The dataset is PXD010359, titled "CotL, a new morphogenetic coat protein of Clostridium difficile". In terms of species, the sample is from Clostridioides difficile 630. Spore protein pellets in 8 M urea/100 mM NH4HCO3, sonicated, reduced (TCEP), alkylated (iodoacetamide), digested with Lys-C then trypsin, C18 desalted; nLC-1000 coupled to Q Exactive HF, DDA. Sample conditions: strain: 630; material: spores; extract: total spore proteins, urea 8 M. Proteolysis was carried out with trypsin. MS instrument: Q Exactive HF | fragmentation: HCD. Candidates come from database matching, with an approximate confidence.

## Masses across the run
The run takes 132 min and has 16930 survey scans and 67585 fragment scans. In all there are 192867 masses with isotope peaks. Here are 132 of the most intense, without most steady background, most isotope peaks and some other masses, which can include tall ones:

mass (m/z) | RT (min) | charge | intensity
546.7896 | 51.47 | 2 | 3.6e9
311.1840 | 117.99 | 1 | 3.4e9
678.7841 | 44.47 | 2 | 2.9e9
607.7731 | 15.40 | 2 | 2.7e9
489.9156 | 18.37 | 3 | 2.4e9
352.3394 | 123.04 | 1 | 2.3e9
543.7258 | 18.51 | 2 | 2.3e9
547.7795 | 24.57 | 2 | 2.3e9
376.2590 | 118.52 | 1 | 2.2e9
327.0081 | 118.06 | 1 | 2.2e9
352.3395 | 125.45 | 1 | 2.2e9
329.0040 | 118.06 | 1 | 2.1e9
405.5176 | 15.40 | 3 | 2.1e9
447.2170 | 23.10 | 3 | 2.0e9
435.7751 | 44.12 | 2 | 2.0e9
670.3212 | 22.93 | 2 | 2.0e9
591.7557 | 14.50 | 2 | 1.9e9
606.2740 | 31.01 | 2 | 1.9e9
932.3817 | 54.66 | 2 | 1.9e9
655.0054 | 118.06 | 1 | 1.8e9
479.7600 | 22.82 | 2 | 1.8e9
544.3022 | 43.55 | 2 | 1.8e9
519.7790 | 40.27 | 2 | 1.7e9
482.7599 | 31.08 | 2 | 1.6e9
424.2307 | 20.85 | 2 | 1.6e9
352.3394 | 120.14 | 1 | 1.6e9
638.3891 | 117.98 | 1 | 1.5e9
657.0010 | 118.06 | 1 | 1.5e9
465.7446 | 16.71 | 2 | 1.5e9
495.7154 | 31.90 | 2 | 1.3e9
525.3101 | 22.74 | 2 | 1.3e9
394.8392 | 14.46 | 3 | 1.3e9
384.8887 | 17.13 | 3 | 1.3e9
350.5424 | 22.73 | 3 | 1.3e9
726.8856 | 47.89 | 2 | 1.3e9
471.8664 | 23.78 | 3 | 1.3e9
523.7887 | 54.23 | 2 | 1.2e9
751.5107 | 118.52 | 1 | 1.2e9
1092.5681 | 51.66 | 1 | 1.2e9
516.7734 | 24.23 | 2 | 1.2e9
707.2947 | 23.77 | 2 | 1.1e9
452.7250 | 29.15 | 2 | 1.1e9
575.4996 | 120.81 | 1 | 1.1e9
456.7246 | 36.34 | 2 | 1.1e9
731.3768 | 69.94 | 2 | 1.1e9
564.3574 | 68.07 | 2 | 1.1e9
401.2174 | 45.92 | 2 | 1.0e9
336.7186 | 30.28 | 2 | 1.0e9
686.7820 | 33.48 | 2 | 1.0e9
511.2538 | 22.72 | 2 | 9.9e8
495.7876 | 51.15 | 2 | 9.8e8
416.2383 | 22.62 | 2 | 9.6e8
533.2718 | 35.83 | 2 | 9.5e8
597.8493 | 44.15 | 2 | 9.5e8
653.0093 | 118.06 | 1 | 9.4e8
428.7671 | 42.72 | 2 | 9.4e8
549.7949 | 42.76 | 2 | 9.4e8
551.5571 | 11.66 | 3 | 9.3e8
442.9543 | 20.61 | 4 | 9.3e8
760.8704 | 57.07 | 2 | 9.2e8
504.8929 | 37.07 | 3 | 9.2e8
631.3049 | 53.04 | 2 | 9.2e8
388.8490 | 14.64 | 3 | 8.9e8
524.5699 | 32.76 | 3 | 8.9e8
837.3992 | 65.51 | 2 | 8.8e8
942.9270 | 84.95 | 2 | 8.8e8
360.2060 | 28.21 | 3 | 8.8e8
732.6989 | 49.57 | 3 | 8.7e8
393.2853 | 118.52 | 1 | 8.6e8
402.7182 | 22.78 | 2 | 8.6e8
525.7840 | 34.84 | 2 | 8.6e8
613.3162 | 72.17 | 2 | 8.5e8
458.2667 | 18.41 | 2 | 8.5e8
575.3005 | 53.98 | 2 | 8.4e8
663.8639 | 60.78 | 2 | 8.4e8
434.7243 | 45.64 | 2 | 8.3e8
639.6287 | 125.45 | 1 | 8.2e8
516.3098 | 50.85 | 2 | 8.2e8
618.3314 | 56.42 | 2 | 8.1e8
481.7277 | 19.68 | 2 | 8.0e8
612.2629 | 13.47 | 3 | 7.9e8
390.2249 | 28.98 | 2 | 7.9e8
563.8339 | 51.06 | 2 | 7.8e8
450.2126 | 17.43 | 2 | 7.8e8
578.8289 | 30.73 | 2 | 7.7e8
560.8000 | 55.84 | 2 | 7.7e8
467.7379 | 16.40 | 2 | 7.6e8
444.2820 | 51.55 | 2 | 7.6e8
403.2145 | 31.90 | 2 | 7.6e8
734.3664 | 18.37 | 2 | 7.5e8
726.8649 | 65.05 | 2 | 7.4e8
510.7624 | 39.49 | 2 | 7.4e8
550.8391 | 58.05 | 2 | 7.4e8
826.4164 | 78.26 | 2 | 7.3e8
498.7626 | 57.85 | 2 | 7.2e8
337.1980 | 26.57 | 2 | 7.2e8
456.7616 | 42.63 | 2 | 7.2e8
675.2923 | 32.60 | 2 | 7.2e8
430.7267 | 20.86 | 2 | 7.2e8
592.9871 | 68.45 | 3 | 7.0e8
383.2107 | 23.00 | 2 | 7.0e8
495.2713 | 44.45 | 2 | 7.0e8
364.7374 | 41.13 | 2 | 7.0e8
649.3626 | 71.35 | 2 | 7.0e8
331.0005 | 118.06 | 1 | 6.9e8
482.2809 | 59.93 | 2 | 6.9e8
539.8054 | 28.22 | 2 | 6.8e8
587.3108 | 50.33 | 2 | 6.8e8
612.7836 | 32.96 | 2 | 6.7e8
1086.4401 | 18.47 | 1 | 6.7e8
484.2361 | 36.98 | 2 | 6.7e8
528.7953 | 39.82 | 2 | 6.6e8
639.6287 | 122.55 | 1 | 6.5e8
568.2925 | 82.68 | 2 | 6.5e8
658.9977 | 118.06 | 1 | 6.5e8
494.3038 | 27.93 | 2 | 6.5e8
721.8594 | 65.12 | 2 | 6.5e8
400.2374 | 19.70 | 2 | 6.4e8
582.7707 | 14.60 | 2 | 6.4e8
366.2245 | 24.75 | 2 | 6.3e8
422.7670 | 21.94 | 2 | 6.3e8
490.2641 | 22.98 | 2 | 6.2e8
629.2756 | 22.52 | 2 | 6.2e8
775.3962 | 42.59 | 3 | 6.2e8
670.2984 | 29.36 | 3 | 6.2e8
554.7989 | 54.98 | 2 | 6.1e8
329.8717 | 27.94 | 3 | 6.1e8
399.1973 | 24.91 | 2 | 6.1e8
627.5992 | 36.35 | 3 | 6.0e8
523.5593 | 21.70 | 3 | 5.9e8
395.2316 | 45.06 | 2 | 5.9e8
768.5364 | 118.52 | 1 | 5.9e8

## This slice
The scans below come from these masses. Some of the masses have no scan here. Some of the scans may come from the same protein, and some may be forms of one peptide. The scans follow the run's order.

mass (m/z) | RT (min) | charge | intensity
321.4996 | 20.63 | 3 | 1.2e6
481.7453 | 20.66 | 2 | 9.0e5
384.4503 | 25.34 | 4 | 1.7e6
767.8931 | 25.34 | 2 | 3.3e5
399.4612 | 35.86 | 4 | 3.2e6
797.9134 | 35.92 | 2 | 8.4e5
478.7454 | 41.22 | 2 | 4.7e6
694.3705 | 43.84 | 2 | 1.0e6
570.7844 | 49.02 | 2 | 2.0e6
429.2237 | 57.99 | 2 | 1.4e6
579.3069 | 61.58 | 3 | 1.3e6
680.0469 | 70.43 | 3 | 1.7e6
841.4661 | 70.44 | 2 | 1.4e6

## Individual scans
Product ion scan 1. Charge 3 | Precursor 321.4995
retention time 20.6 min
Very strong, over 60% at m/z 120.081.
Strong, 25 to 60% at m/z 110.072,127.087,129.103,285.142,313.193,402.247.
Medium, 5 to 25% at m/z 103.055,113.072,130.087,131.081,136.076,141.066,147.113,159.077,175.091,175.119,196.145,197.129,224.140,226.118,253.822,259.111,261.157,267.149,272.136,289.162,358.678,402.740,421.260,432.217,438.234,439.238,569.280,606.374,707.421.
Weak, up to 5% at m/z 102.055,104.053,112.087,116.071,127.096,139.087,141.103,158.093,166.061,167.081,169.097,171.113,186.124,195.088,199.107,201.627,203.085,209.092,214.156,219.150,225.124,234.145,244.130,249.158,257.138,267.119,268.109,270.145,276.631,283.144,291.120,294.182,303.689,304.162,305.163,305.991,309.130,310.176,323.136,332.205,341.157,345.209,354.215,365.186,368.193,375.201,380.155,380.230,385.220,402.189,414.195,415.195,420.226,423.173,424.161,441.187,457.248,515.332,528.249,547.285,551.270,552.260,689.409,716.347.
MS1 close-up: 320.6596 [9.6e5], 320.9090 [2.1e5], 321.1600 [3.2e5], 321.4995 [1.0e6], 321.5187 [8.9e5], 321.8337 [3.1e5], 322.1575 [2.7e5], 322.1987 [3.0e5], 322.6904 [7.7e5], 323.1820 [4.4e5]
Call: VFFHGNNK
Confidence: confident, 99%
Matched peaks: 110.072 is imm. H, 120.081 is imm. F, 129.103 is y1-18, 130.087 is y1-17, 131.081 is y2(2+), 147.113 is y1, 219.150 is a2, 244.130 is y2-17, 261.157 is y2, 276.631 is y5-17(2+), 285.142 is y5(2+), 309.130 is int(HGN), 358.678 is y6(2+), 375.201 is y3, 415.195 is y4-17, 423.173 is int(HGNN), 432.217 is y4, 569.280 is y5, 716.347 is y6

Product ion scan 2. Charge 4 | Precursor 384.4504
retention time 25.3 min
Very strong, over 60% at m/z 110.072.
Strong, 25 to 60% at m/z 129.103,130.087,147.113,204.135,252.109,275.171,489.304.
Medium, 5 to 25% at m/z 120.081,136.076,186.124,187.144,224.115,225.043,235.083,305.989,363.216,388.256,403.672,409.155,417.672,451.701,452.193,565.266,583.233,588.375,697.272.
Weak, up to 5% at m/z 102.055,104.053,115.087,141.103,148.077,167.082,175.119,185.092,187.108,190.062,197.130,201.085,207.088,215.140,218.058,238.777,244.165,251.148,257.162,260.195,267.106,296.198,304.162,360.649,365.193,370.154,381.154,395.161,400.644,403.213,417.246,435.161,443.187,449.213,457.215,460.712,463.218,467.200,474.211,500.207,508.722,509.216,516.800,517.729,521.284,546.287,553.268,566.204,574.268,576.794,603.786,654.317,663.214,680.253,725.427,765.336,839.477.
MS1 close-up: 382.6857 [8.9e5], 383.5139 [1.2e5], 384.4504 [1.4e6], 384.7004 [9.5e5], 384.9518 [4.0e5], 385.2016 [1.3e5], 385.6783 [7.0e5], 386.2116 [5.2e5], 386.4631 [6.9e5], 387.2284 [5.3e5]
Call: INHEAMNHVTIAGK
Confidence: confident, 99%
Matched peaks: 102.055 is imm. E, 104.053 is imm. M, 110.072 is imm. H, 129.103 is y1-18, 130.087 is y1-17, 147.113 is y1, 186.124 is y2-18, 187.108 is y2-17, 187.144 is int(TI-28), 197.130 is int(TI-18), 201.085 is int(EA), 204.135 is y2, 215.140 is int(TI), 224.115 is int(NH-28), 252.109 is int(NH), 257.162 is y3-18, 275.171 is y3, 363.216 is y7(2+), 365.193 is b3, 381.154 is int(NHE), 388.256 is y4, 474.211 is b8(2+), 489.304 is y5, 521.284 is y10(2+), 565.266 is b5, 574.268 is b10(2+), 576.794 is y11-18(2+), 588.375 is y6, 654.317 is y12(2+), 725.427 is y7, 839.477 is y8

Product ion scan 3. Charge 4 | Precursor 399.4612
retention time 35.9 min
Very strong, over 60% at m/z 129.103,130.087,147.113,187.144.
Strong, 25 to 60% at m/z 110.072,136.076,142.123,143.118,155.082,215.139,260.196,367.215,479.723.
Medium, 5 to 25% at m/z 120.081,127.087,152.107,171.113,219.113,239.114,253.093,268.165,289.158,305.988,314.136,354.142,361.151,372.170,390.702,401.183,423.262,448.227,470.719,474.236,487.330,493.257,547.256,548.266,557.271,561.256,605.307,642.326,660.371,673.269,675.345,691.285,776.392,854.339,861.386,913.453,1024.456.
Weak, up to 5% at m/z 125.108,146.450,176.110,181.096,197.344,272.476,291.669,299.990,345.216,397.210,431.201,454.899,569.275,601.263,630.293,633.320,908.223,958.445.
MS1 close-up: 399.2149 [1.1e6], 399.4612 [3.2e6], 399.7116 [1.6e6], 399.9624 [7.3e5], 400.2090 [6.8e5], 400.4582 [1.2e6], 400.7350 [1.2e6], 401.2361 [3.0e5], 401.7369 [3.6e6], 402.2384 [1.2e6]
Call: ITPGIEAHTHDYIK
Confidence: confident, 99%
Matched peaks: 110.072 is imm. H, 127.087 is int(PG-28), 129.103 is y1-18, 130.087 is y1-17, 136.076 is imm. Y, 143.118 is int(GI-28), 147.113 is y1, 155.082 is int(PG), 171.113 is int(GI), 187.144 is a2, 215.139 is b2, 239.114 is int(HT), 253.093 is int(HD), 260.196 is y2, 268.165 is int(PGI), 354.142 is int(THD), 397.210 is int(PGIE), 423.262 is y3, 448.227 is y7-18(2+), 548.266 is y9-18(2+), 557.271 is y9(2+), 605.307 is y10-17(2+), 633.320 is y11-18(2+), 642.326 is y11(2+), 675.345 is y5, 776.392 is y6, 913.453 is y7

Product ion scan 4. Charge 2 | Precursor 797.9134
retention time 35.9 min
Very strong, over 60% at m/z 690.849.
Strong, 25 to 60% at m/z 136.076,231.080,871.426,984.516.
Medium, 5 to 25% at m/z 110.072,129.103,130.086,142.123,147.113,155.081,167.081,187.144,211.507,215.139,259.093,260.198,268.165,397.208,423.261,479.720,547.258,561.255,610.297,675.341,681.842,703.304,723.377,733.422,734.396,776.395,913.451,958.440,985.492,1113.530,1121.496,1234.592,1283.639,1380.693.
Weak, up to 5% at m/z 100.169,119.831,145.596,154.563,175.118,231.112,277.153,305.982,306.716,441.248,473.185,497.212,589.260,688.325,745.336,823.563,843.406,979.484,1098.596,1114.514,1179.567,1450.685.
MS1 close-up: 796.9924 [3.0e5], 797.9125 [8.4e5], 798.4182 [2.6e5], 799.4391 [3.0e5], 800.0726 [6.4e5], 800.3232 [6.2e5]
Same neutral mass as scan 3, in a different charge state and at about the same time. Shared peaks include scan 3's b2, y1, y2, y3, y5, y6 and y7.
Call: ITPGIEAHTHDYIK
Confidence: confident, 99%
Matched peaks: 110.072 is imm. H, 129.103 is y1-18, 130.086 is y1-17, 136.076 is imm. Y, 147.113 is y1, 155.081 is int(PG), 187.144 is a2, 215.139 is b2, 260.198 is y2, 268.165 is int(PGI), 277.153 is int(YI), 397.208 is int(PGIE), 423.261 is y3, 675.341 is y5, 681.842 is y12-18(2+), 690.849 is y12(2+), 776.395 is y6, 913.451 is y7, 1113.530 is y9, 1283.639 is y11, 1380.693 is y12
Probably co-isolated: ASSNHILPQEDINR/2 at m/z 797.40, with 175.118 is y1, 497.212 is b5, 610.297 is b6, 723.377 is b7, 871.426 is y7, 984.516 is y8

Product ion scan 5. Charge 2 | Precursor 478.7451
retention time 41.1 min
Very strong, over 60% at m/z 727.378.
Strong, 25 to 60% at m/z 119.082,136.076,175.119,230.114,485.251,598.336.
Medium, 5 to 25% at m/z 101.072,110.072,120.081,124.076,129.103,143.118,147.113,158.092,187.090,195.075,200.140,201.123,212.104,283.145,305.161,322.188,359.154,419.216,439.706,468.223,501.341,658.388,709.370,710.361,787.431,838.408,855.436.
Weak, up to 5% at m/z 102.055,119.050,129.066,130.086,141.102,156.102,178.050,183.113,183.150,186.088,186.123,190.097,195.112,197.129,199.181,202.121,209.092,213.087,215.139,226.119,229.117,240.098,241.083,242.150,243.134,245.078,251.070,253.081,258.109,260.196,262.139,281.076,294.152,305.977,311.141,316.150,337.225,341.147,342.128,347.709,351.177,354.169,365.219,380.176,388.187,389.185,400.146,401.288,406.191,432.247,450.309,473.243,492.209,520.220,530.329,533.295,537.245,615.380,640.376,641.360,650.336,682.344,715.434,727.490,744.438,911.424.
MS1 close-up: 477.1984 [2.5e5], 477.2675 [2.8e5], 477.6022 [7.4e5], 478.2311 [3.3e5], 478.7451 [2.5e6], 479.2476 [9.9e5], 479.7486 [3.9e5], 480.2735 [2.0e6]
Call: TQEIYFR
Confidence: confident, 99%
Matched peaks: 101.072 is imm. Q, 102.055 is imm. E, 120.081 is imm. F, 136.076 is imm. Y, 158.092 is y1-17, 175.119 is y1, 202.121 is a2, 212.104 is b2-18, 213.087 is b2-17, 215.139 is int(EI-28), 230.114 is b2, 240.098 is int(QE-18), 243.134 is int(EI), 258.109 is int(QE), 283.145 is int(YF-28), 305.161 is y2-17, 311.141 is int(YF), 322.188 is y2, 341.147 is b3-18, 342.128 is b3-17, 359.154 is b3, 419.216 is y6-18(2+), 468.223 is y3-17, 485.251 is y3, 598.336 is y4, 709.370 is y5-18, 727.378 is y5, 838.408 is y6-17, 855.436 is y6

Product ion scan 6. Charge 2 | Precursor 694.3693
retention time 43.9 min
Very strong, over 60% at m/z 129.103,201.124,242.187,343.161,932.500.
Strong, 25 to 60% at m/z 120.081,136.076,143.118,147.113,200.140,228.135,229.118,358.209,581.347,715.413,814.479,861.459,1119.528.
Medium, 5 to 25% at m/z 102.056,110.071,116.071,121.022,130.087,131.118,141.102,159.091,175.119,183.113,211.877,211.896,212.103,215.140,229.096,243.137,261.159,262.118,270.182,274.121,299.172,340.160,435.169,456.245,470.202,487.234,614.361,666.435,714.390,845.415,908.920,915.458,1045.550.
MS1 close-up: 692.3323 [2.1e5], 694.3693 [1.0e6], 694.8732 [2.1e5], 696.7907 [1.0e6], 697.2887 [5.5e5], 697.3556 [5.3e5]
Call: DINIAFNNKPNK
Confidence: confident, 99%
Matched peaks: 120.081 is imm. F, 129.103 is y1-18, 130.087 is y1-17, 147.113 is y1, 200.140 is int(IN-28), 201.124 is a2, 212.103 is int(PN), 228.135 is int(IN), 229.118 is b2, 261.159 is y2, 262.118 is int(FN), 299.172 is int(NIA), 343.161 is b3, 358.209 is y3, 456.245 is b4, 714.390 is y6, 861.459 is y7, 932.500 is y8

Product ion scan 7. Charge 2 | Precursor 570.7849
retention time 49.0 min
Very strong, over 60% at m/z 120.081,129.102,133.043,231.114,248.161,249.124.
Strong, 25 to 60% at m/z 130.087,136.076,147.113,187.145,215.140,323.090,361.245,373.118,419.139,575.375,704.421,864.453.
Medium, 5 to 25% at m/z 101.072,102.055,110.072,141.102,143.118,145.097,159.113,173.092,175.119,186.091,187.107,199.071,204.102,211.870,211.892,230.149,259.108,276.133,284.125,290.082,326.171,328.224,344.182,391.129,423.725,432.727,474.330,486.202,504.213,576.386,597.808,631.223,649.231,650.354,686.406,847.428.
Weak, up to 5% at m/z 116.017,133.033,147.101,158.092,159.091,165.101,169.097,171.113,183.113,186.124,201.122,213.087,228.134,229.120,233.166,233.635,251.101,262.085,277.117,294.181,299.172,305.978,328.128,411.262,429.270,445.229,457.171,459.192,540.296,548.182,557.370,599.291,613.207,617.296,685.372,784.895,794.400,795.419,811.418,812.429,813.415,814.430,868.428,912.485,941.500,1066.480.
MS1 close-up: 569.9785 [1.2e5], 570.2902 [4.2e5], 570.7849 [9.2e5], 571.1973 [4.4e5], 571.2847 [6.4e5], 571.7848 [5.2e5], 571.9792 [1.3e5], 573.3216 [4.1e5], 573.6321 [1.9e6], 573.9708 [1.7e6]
Call: EFC[+57.0215]ETIITK
Confidence: confident, 99%
Matched peaks: 102.055 is a1, 120.081 is imm. F, 129.102 is y1-18, 130.087 is y1-17, 133.043 is imm. C(cam), 147.113 is y1, 187.145 is int(TI-28), 215.140 is int(TI), 230.149 is y2-18, 248.161 is y2, 249.124 is a2, 259.108 is b2-18, 262.085 is int(C[+57.0215]E-28), 277.117 is b2, 290.082 is int(C[+57.0215]E), 326.171 is int(ETI-18), 328.224 is int(TII), 344.182 is int(ETI), 361.245 is y3, 373.118 is int(C[+57.0215]ET-18), 391.129 is int(C[+57.0215]ET), 419.139 is b3-18, 423.725 is y7-18(2+), 429.270 is int(TIIT), 432.727 is y7(2+), 474.330 is y4, 504.213 is int(C[+57.0215]ETI), 548.182 is b4-18, 557.370 is y5-18, 575.375 is y5, 649.231 is b5-18, 686.406 is y6-18, 704.421 is y6, 847.428 is y7-17, 864.453 is y7

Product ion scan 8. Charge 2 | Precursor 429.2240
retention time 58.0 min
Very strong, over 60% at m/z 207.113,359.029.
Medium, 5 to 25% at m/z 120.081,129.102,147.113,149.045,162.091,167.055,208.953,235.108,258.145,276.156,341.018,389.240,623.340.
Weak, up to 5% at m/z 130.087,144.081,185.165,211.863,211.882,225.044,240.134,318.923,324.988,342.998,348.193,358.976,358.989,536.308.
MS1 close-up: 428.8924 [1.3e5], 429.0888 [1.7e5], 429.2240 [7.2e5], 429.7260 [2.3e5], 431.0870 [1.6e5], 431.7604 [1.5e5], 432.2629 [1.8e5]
Call: SFSFLEK
Confidence: confident, 99%
Matched peaks: 120.081 is imm. F, 129.102 is y1-18, 130.087 is y1-17, 147.113 is y1, 207.113 is a2, 235.108 is b2, 258.145 is y2-18, 276.156 is y2, 348.193 is int(SFL), 389.240 is y3, 536.308 is y4, 623.340 is y5

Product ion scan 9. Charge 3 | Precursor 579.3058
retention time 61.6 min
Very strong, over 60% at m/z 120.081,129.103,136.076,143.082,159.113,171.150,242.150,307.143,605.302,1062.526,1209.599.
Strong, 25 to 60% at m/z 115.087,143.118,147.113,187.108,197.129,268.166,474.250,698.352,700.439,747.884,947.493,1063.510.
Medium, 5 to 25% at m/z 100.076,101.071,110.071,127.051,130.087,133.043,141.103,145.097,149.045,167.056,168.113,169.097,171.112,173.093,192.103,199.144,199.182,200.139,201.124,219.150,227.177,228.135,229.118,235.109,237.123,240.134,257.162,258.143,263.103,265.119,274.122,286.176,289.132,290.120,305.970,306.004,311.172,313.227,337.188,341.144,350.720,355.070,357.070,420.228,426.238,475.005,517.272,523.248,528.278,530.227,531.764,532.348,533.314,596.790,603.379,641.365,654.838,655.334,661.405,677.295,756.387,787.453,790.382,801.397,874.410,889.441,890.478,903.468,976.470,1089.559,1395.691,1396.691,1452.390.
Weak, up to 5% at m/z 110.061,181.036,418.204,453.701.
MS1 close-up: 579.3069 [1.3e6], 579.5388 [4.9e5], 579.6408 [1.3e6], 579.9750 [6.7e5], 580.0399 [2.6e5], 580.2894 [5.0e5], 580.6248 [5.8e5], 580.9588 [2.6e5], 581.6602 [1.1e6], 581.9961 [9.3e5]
Call: AAVVSVFDGNDKIIC[+57.0215]K
Confidence: confident, 99%
Matched peaks: 115.087 is a2, 120.081 is imm. F, 129.103 is y1-18, 130.087 is y1-17, 133.043 is imm. C(cam), 143.082 is b2, 143.118 is int(AV-28), 147.113 is y1, 159.113 is int(VS-28), 169.097 is int(VS-18), 171.112 is int(AV), 171.150 is int(VV-28), 187.108 is int(VS), 199.144 is int(VV), 199.182 is int(II-28), 227.177 is int(II), 235.109 is int(FD-28), 242.150 is b3, 263.103 is int(FD), 268.166 is int(VVS-18), 274.122 is int(IC[+57.0215]), 286.176 is int(VVS), 289.132 is y2-18, 290.120 is y2-17, 307.143 is y2, 420.228 is y3, 474.250 is y8(2+), 523.248 is y9-17(2+), 531.764 is y9(2+), 533.314 is y4, 596.790 is y10-17(2+), 605.302 is y10(2+), 654.838 is y11(2+), 655.334 is y11(2+) iso1, 661.405 is y5, 698.352 is y12(2+), 747.884 is y13(2+), 890.478 is y7, 947.493 is y8, 1062.526 is y9, 1209.599 is y10, 1395.691 is y12, 1396.691 is y12 iso1

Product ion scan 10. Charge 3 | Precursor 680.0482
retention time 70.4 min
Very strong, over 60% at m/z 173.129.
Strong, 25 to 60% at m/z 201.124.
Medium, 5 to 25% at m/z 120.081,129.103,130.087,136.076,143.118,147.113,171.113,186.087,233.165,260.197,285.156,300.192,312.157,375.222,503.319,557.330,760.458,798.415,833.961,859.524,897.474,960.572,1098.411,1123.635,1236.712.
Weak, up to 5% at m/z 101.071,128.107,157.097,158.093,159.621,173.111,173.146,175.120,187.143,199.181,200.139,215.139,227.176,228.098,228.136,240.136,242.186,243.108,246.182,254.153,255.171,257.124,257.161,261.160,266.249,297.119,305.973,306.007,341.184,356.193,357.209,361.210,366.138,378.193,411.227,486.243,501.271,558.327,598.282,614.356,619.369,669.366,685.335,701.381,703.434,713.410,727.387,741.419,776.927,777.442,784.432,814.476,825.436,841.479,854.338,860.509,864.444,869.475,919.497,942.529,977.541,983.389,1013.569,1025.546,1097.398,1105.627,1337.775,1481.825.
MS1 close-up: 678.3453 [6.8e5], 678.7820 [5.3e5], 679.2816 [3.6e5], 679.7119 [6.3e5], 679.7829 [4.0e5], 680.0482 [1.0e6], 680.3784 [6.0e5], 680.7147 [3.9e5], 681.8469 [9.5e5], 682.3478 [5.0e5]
Call: SIVANAGSTLYTVGSIKDIK as its M+1 isotope
Confidence: confident, 99%
Matched peaks: 129.103 is y1-18, 130.087 is y1-17, 136.076 is imm. Y, 143.118 is int(VA-28), 147.113 is y1, 157.097 is int(VG), 158.093 is int(AN-28), 171.113 is int(VA), 173.129 is a2, 186.087 is int(AN), 187.143 is int(TL-28), 201.124 is b2, 215.139 is int(TL), 242.186 is y2-18, 243.108 is int(NAG), 257.124 is int(ANA), 260.197 is y2, 285.156 is int(VAN), 300.192 is b3, 356.193 is int(VANA), 357.209 is y3-18, 375.222 is y3, 503.319 is y4, 703.434 is y6, 741.419 is y14(2+), 760.458 is y7, 776.927 is y15(2+), 825.436 is y16-17(2+), 833.961 is y16(2+), 859.524 is y8, 869.475 is y17(2+), 897.474 is b10-17, 960.572 is y9, 1105.627 is y10-18, 1123.635 is y10, 1236.712 is y11, 1337.775 is y12, 1481.825 is y14

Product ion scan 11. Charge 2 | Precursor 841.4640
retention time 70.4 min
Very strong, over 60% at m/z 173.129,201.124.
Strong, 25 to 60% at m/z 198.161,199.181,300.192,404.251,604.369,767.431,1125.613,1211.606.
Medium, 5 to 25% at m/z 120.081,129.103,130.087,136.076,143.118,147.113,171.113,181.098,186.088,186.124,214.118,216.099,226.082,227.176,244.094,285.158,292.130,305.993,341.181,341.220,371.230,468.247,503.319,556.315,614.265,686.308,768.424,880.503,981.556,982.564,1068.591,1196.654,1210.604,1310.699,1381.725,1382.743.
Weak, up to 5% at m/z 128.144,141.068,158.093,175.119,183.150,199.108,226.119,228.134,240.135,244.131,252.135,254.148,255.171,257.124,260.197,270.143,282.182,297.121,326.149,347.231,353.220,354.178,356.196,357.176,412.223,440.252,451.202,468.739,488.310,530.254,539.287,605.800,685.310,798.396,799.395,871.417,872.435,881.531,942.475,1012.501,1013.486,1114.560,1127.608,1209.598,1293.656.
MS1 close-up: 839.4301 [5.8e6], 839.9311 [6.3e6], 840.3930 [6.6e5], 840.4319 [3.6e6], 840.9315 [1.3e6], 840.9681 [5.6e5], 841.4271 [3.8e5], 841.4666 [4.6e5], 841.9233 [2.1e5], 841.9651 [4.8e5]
Call: SIVANAGSTLYTVGSIK as its M+1 isotope
Confidence: confident, 99%
Matched peaks: 129.103 is y1-18, 130.087 is y1-17, 136.076 is imm. Y, 143.118 is int(VA-28), 147.113 is y1, 158.093 is int(AN-28), 171.113 is int(VA), 173.129 is a2, 186.088 is int(AN), 201.124 is b2, 216.099 is int(AGS), 226.119 is int(VGS-18), 244.131 is int(VGS), 257.124 is int(ANA), 260.197 is y2, 282.182 is b3-18, 285.158 is int(VAN), 300.192 is b3, 347.231 is y3, 353.220 is b4-18, 356.196 is int(VANA), 371.230 is b4, 404.251 is y4, 468.247 is b5-17, 503.319 is y5, 539.287 is b6-17, 556.315 is b6, 604.369 is y6, 767.431 is y7, 880.503 is y8, 981.556 is y9, 982.564 is y9 iso1, 1068.591 is y10, 1125.613 is y11, 1196.654 is y12, 1293.656 is y13-17, 1310.699 is y13, 1381.725 is y14

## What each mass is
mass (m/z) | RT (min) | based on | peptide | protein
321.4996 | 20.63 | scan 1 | VFFHGNNK | lysA
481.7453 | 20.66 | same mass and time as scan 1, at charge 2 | VFFHGNNK | lysA
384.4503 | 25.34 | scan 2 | INHEAMNHVTIAGK | lysA
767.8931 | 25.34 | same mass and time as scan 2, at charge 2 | INHEAMNHVTIAGK | lysA
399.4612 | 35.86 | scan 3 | ITPGIEAHTHDYIK | lysA
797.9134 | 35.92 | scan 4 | ITPGIEAHTHDYIK | lysA
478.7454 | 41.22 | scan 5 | TQEIYFR | lysA
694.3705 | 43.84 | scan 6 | DINIAFNNKPNK | ABC-type transport system, permease (Q186H0)
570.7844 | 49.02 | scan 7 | EFC[+57.0215]ETIITK | lysA
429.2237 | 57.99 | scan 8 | SFSFLEK | ABC-type transport system, permease (Q186H0)
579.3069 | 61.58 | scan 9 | AAVVSVFDGNDKIIC[+57.0215]K | lysA
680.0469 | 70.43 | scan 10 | SIVANAGSTLYTVGSIKDIK as its M+1 isotope | lysA
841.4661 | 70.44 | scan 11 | SIVANAGSTLYTVGSIK as its M+1 isotope | lysA

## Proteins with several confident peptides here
- Scans 1, 2, 3, 4, 5, 7, 9, 10 and 11: 8 peptides of Diaminopimelate decarboxylase (lysA, Q188C1). These scans cover residues 104-111, 148-168, 263-271, 293-312, 345-358 and 403-418 of its 430 residues.
- Scans 6 and 8: 2 peptides of ABC-type transport system, permease (CD630_16150, Q186H0). These scans cover residues 57-68 and 410-416 of its 686 residues.